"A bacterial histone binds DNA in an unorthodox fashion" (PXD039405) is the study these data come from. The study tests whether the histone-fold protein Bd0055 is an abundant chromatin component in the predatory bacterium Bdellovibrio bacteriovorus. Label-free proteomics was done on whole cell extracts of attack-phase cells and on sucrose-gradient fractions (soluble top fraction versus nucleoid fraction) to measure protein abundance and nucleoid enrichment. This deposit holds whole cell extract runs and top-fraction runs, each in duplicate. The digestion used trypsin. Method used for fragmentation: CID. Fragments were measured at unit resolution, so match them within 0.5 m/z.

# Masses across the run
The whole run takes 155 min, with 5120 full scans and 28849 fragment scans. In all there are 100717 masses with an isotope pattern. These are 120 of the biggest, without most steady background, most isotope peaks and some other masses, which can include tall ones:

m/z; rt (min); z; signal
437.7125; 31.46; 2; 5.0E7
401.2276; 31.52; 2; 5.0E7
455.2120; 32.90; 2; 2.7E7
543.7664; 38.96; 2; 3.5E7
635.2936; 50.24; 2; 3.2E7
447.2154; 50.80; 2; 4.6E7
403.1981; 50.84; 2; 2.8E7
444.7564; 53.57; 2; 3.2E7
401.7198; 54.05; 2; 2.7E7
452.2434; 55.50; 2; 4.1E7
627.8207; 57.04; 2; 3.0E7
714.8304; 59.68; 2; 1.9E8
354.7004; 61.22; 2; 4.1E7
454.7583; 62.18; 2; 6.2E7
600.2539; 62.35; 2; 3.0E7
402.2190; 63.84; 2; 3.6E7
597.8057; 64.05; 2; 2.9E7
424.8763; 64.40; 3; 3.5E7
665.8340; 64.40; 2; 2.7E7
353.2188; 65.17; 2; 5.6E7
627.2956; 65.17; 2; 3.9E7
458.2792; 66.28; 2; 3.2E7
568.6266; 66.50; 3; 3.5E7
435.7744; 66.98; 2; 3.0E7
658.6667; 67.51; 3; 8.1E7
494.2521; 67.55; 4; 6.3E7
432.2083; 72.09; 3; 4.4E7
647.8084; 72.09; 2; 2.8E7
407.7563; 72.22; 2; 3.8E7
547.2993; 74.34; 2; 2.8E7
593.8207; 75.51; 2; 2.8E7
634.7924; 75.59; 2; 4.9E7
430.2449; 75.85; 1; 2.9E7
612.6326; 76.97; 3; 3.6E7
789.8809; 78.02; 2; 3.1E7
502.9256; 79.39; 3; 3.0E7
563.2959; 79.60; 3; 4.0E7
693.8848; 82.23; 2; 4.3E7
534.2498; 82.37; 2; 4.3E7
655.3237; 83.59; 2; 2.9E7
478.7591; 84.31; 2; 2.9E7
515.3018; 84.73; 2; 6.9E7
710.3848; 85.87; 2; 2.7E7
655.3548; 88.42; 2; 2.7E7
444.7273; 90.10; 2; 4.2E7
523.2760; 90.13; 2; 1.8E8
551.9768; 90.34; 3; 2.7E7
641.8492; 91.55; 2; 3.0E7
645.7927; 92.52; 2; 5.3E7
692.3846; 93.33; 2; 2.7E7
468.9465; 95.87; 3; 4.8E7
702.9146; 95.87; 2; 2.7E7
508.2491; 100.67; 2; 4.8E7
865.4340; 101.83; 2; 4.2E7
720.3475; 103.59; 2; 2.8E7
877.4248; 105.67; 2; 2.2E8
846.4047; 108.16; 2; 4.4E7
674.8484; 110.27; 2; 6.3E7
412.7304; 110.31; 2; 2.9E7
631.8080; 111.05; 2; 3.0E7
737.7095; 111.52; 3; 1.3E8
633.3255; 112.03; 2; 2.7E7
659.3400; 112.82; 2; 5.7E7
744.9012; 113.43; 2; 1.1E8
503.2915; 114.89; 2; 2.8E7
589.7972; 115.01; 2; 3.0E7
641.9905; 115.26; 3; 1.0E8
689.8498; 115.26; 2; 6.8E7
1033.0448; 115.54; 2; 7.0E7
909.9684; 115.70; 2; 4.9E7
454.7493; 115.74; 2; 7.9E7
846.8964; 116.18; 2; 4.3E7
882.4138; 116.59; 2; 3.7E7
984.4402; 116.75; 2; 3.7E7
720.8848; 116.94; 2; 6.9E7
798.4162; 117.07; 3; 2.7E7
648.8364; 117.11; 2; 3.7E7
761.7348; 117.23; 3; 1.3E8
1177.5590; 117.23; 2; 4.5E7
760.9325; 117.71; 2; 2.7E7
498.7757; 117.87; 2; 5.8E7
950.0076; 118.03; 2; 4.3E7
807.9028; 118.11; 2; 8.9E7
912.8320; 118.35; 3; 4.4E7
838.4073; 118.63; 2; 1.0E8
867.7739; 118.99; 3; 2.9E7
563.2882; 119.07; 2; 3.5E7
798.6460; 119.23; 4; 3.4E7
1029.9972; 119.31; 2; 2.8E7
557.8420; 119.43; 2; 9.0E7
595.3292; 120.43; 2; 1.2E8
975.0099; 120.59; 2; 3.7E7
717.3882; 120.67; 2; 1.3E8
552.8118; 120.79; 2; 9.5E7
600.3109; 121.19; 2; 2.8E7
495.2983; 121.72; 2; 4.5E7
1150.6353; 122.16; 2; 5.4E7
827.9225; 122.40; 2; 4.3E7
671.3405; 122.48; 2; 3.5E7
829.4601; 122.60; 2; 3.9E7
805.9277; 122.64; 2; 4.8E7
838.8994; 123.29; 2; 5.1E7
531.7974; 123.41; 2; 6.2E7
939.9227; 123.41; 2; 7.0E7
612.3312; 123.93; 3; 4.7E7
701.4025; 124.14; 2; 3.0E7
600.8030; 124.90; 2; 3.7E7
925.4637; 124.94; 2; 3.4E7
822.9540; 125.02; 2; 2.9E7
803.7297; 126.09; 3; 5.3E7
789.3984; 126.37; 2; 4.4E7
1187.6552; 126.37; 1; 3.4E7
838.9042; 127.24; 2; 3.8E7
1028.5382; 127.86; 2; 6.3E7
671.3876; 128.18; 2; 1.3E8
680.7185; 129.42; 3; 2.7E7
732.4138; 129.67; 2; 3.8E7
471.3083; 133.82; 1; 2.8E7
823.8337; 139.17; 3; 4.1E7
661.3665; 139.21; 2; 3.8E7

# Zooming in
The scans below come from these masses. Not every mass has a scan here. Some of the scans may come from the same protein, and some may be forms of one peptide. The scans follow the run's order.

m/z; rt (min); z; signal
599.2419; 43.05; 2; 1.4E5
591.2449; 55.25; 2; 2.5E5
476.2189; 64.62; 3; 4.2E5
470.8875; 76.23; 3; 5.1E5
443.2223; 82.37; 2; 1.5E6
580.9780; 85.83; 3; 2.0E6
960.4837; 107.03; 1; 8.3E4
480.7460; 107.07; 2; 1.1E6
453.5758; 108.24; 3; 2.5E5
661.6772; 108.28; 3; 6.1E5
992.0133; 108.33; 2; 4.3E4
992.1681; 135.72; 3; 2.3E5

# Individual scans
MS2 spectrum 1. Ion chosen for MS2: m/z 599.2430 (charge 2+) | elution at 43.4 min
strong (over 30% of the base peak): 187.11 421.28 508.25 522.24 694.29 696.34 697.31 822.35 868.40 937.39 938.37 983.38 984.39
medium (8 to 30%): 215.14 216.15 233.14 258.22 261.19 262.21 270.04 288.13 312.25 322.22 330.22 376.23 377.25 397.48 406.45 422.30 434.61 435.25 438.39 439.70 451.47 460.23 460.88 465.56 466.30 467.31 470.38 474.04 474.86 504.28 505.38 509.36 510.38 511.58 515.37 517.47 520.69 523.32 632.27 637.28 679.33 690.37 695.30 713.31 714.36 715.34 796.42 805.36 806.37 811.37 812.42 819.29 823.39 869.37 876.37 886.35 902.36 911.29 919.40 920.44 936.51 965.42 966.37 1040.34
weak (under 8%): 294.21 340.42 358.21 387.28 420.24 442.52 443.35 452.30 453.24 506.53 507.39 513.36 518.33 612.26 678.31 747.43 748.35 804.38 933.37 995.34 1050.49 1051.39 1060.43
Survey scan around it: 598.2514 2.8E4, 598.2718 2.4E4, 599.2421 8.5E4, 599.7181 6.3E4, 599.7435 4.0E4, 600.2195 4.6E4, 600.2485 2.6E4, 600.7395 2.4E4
Fragment ions: 262.21 y2 +DK, 377.25 y3 +D, 508.25 y4 +M, 637.28 y5 +E, 694.29 y6 +G, 822.35 y7 +Q, 937.39 y8 +D, 1050.49 y9 +L, 261.19 b2 +M[+15.9949]L, 376.23 b3 +D, 504.28 b4 +Q, 690.37 b6 +GE, 1051.39 b9 +MDD, 805.36 y7-NH3, 358.21 b3-H2O, 233.14 a2, 919.40 y8-H2O or b8-NH3, 505.38 b4 13C, 509.36 y4 13C, 695.30 y6 13C, 806.37 y7-NH3 13C, 823.39 y7 13C, 938.37 y8 13C
First choice: M[+15.9949]LDQGEMDDK, 99%

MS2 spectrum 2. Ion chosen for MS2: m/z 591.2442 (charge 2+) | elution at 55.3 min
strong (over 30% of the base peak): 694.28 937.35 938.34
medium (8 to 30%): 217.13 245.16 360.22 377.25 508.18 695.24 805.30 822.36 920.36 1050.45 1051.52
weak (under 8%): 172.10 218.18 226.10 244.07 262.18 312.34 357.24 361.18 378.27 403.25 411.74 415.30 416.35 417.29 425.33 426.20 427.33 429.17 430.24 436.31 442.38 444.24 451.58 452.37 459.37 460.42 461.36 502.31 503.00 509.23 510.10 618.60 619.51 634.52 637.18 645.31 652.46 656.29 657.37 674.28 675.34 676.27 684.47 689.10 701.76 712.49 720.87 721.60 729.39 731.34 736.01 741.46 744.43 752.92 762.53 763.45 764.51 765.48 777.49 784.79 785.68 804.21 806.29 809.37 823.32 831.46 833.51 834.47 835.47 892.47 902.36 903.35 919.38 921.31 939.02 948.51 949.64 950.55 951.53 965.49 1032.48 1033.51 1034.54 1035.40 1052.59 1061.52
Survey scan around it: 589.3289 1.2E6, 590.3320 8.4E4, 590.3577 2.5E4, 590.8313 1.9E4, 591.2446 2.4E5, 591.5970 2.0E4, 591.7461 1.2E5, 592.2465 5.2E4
Relative to scan 1, the neutral mass is about 16.00 Da lighter. Recurring here: that scan's y2, y3, y4, y5, y6, y7, y8 and y9. Moved by the same mass: that scan's b2 to 245.16, b3 to 360.22, b6 to 674.28, b9 to 1035.40.
Fragment ions: 262.18 y2 +DK, 377.25 y3 +D, 508.18 y4 +M, 637.18 y5 +E, 694.28 y6 +G, 822.36 y7 +Q, 411.74 y7²⁺, 937.35 y8 +D, 1050.45 y9 +L, 245.16 b2 +ML, 360.22 b3 +D, 674.28 b6 +QGE, 805.30 b7 +M, 920.36 b8 +D, 1035.40 b9 +D, 244.07 y2-H2O, 676.27 y6-H2O, 919.38 y8-H2O, 1032.48 y9-H2O, 1033.51 y9-NH3, 656.29 b6-H2O, 902.36 b8-H2O, 217.13 a2, 361.18 b3 13C, 378.27 y3 13C, 509.23 y4 13C, 675.34 b6 13C, 695.24 y6 13C, 806.29 b7 13C, 823.32 y7 13C, 921.31 b8 13C, 938.34 y8 13C, 1034.54 y9-NH3 13C
First choice: MLDQGEMDDK, 99%

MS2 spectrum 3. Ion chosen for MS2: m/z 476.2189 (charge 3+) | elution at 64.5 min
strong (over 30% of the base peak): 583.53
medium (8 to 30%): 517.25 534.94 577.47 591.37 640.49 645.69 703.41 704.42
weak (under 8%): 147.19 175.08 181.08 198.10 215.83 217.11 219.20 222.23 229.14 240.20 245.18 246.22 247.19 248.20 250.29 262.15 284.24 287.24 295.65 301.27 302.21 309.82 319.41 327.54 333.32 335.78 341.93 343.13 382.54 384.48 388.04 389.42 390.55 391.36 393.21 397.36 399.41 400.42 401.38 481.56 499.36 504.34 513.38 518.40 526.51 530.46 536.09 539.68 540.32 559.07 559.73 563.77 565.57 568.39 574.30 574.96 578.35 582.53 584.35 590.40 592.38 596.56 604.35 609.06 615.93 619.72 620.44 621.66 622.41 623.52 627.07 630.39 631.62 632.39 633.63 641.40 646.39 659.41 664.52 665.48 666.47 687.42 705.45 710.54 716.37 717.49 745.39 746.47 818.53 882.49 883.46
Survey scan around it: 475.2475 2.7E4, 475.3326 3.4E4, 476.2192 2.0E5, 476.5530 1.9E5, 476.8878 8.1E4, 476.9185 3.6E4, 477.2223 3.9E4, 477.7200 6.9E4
Fragment ions: 517.25 y5, 630.39 y6 +L, 745.39 y7 +D, 882.49 y8 +H, 534.94 y9²⁺ +W, 583.53 y10²⁺ +P, 640.49 y11²⁺ +N, 262.15 b2 +M[+15.9949]N, 518.40 y5 13C, 746.47 y7 13C, 883.46 y8 13C
First choice: M[+15.9949]NPWHDLSPGEK, 99%

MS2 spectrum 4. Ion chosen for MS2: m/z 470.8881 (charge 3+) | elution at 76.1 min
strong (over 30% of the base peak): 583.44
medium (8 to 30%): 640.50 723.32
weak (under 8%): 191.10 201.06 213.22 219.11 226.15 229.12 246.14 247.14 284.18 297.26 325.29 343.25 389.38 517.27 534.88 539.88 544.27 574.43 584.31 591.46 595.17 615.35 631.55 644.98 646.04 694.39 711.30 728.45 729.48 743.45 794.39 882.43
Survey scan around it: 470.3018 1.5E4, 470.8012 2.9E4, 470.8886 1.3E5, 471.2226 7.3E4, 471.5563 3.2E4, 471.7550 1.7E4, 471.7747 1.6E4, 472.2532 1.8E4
Compared with scan 3, the neutral mass is about 15.99 Da lighter. Recurring here: scan 3's y9²⁺, y10²⁺ and y11²⁺. Shifted by that mass: scan 3's b2 to 246.14.
Fragment ions: 534.88 y9²⁺, 583.44 y10²⁺ +P, 389.38 y10³⁺, 640.50 y11²⁺ +N, 246.14 b2 +MN, 574.43 y10-H2O²⁺, 229.12 b2-NH3
First choice: MNPWHDLSPGEK, 99%

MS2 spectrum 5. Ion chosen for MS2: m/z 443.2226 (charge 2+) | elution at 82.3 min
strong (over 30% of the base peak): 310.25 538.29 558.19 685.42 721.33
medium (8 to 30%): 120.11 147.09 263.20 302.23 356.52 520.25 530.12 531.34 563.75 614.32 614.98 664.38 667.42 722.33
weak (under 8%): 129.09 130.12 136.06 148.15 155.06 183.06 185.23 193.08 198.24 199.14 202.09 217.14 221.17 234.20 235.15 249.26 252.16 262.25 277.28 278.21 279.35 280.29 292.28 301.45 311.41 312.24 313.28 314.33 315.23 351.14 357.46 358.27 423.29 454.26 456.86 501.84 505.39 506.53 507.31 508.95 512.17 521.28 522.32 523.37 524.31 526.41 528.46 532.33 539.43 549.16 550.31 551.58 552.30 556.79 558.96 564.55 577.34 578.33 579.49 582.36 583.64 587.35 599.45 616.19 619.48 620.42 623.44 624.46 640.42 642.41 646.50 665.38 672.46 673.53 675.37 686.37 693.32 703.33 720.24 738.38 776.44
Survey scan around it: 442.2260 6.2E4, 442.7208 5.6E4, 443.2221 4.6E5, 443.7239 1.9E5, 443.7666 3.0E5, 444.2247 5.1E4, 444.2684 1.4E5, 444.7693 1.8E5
Fragment ions: 147.09 y1 +K, 310.25 y2 +Y, 423.29 y3 +L, 538.29 y4 +D, 685.42 y5 +F, 129.09 y1-H2O, 130.12 y1-NH3, 520.25 y4-H2O, 667.42 y5-H2O, 738.38 y6-H2O, 183.06 b2-H2O, 558.19 b5-H2O, 721.33 b6-H2O, 120.11 F immonium, 136.06 Y immonium, 539.43 y4 13C, 686.37 y5 13C, 722.33 b6-H2O 13C
First choice: EAFDLYK, 98%

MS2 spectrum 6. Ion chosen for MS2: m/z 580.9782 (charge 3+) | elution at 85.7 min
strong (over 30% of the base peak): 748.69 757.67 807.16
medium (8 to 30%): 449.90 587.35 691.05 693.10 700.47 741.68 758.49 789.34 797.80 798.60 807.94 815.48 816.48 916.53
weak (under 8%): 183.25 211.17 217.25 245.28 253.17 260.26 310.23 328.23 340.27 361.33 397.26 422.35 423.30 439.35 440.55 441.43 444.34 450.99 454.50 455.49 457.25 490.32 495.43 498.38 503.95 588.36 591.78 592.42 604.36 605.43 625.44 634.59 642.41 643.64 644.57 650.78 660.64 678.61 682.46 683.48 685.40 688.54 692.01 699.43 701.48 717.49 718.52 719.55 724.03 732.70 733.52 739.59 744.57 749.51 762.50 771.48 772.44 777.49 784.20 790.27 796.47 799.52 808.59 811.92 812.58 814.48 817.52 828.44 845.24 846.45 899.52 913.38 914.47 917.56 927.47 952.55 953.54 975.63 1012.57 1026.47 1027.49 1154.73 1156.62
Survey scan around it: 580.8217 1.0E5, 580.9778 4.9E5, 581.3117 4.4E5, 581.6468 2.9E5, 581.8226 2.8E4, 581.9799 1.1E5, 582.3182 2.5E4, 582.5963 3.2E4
Fragment ions: 260.26 y2 +LK, 361.33 y3 +T, 490.32 y4 +E, 587.35 y5 +P, 700.47 y6 +L, 815.48 y7 +D, 952.55 y8 +H, 1156.62 y10 +GF, 693.10 y12²⁺ +VE, 757.67 y13²⁺ +E, 807.16 y14²⁺ +V, 642.41 b6, 789.34 b7 +F, 1154.73 b10 +HDL, 691.05 b12²⁺ +PE, 741.68 b13²⁺ +T, 748.69 y13-H2O²⁺, 211.17 b2-NH3, 797.80 b14²⁺ or y14-H2O²⁺, 588.36 y5 13C, 701.48 y6 13C, 790.27 b7 13C, 816.48 y7 13C, 953.54 y8 13C
First choice: KVEVEGFHDLPETLK, 99%

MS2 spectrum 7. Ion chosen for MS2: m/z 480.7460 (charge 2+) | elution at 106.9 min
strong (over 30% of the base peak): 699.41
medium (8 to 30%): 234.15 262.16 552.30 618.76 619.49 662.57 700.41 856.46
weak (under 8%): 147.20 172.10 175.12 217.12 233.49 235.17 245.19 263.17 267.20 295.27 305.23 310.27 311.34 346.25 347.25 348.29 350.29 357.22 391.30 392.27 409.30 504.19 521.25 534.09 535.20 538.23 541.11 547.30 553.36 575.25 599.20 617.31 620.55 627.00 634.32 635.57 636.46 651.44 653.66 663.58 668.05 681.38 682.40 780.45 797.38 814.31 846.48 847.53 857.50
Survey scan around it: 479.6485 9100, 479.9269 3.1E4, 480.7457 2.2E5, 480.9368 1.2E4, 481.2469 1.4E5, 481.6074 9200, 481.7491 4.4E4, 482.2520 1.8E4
Fragment ions: 310.27 y2 +YK, 552.30 y4 +EI, 699.41 y5 +F, 846.48 y6 +F, 262.16 b2 +NF, 651.44 b5 +FEI, 681.38 y5-H2O, 392.27 b3-NH3, 234.15 a2, 553.36 y4 13C, 700.41 y5 13C, 847.53 y6 13C
First choice: NFFEIYK, 99%

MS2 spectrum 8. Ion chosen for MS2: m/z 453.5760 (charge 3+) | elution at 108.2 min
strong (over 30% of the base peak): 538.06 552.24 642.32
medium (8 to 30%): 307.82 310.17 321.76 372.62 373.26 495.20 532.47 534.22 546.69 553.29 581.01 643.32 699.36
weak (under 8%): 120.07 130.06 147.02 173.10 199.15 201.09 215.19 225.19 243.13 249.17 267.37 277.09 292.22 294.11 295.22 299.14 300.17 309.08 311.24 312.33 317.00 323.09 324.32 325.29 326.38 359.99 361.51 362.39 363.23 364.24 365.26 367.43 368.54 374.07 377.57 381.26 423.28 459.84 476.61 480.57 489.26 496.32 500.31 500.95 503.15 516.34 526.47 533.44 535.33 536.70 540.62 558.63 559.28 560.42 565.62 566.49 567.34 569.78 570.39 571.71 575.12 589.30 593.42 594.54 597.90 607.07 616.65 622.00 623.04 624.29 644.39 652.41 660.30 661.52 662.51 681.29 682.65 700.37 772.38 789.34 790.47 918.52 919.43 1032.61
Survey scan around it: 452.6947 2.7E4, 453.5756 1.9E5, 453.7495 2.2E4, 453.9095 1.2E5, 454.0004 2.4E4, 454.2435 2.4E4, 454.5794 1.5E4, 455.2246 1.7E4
Against scan 7, the neutral mass is about 398.23 Da heavier. The peaks in common include that scan's y2, y4 and y5. Shifted by that mass: that scan's b2 to 660.30 (b5 here).
Fragment ions: 147.02 y1 +K, 310.17 y2 +Y, 423.28 y3 +I, 552.24 y4 +E, 699.36 y5 +F, 373.26 y8³⁺ +RNF, 660.30 b5, 534.22 y4-H2O, 495.20 b4-H2O, 642.32 b5-H2O, 321.76 b5-H2O²⁺, 120.07 F immonium, 535.33 y4-H2O 13C, 553.29 y4 13C, 643.32 b5-H2O 13C, 700.37 y5 13C
First choice: EIRNFFEIYK, 99%

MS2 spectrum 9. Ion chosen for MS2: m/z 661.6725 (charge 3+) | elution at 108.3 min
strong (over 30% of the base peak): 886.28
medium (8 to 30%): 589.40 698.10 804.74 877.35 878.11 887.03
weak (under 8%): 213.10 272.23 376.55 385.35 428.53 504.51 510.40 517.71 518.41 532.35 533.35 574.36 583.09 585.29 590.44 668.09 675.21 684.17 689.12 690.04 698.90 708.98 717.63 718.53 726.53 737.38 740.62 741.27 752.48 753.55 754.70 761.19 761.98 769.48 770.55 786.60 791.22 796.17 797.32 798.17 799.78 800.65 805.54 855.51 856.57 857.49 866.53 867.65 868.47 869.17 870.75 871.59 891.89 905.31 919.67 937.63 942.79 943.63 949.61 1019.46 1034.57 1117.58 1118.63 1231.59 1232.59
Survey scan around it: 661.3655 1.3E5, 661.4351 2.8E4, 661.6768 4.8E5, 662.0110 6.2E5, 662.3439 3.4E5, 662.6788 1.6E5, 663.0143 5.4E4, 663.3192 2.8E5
Fragment ions: 385.35 y3 +IPR, 589.40 y5 +GF, 752.48 y6 +Y, 866.53 y7 +N, 1034.57 y9 +PA, 761.19 y13²⁺, 804.74 y14²⁺ +S, 886.28 y15²⁺ +Y, 942.79 y16²⁺ +L, 213.10 b2 +VL, 786.60 b7, 1117.58 b10 +YPA, 698.10 b12²⁺ +NY, 726.53 b13²⁺ +G, 856.57 b15²⁺ +FI, 877.35 y15-H2O²⁺ or y15-NH3²⁺, 590.44 y5 13C, 753.55 y6 13C, 867.65 y7 13C, 1118.63 b10 13C
First choice: VLYSSVHYPANYGFIPR, 99%

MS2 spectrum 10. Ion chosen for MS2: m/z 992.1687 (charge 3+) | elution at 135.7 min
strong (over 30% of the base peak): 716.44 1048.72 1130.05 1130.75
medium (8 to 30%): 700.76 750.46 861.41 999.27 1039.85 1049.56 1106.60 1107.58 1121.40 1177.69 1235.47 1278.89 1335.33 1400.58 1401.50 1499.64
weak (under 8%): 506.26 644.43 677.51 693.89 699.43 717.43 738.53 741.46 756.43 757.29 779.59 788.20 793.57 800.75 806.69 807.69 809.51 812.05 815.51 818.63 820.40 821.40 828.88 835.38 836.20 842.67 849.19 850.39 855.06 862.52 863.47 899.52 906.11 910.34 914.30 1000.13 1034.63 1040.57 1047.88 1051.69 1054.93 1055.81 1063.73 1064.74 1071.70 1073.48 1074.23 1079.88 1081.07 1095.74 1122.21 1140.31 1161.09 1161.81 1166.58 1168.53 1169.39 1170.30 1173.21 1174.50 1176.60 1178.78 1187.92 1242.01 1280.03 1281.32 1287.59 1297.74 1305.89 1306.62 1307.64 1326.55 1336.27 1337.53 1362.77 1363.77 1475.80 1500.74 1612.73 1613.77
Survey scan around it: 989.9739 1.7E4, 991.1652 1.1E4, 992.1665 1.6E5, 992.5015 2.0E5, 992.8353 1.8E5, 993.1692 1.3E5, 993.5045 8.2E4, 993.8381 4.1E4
Fragment ions: 506.26 y4, 716.44 y6 +PL, 1106.60 y9 +QVY, 1177.69 y10 +A, 1362.77 y12 +GQ, 1475.80 y13 +L, 738.53 y13²⁺, 1063.73 y19²⁺, 1174.50 b10, 1287.59 b11 +I, 700.76 b12²⁺ +L, 1499.64 b13 +V, 750.46 b13²⁺, 1612.73 b14 +L, 899.52 b16²⁺ +GQ, 999.27 b18²⁺ +AQ, 1048.72 b19²⁺ +V, 1130.05 b20²⁺ +Y, 1235.47 b22²⁺ +PL, 1278.89 b23²⁺ +S, 1335.33 b24²⁺ +I, 699.43 y6-NH3, 861.41 y7-H2O, 1039.85 b19-H2O²⁺ or b19-NH3²⁺, 1121.40 y20²⁺ or b20-H2O²⁺, 1400.58 b12 or b25²⁺, 717.43 y6 13C, 1107.58 y9 13C, 1363.77 y12 13C, 1500.74 b13 13C, 1613.77 b14 13C
First choice: TYC[+57.0215]GDHDPLDILVLGQAQVYPLSIMR, 99%

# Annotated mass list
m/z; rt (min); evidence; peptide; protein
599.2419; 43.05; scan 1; M[+15.9949]LDQGEMDDK; ppa
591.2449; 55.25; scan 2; MLDQGEMDDK; ppa
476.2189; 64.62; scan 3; M[+15.9949]NPWHDLSPGEK; ppa
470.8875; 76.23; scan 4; MNPWHDLSPGEK; ppa
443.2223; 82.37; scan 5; EAFDLYK; ppa
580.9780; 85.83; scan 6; KVEVEGFHDLPETLK; ppa
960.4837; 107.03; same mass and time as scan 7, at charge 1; NFFEIYK; ppa
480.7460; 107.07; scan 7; NFFEIYK; ppa
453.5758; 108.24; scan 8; EIRNFFEIYK; ppa
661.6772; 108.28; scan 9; VLYSSVHYPANYGFIPR; ppa
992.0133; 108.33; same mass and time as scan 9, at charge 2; VLYSSVHYPANYGFIPR; ppa
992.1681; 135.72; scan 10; TYC[+57.0215]GDHDPLDILVLGQAQVYPLSIMR; ppa

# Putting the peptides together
- Scans 1, 2, 3, 4, 5, 6, 7, 8, 9 and 10: 8 peptides of Inorganic pyrophosphatase (ppa, A0A1Z3NBQ6). These scans cover residues 1-12, 45-87, 96-105, 132-141, 147-161 and 165-171 of its 186 residues.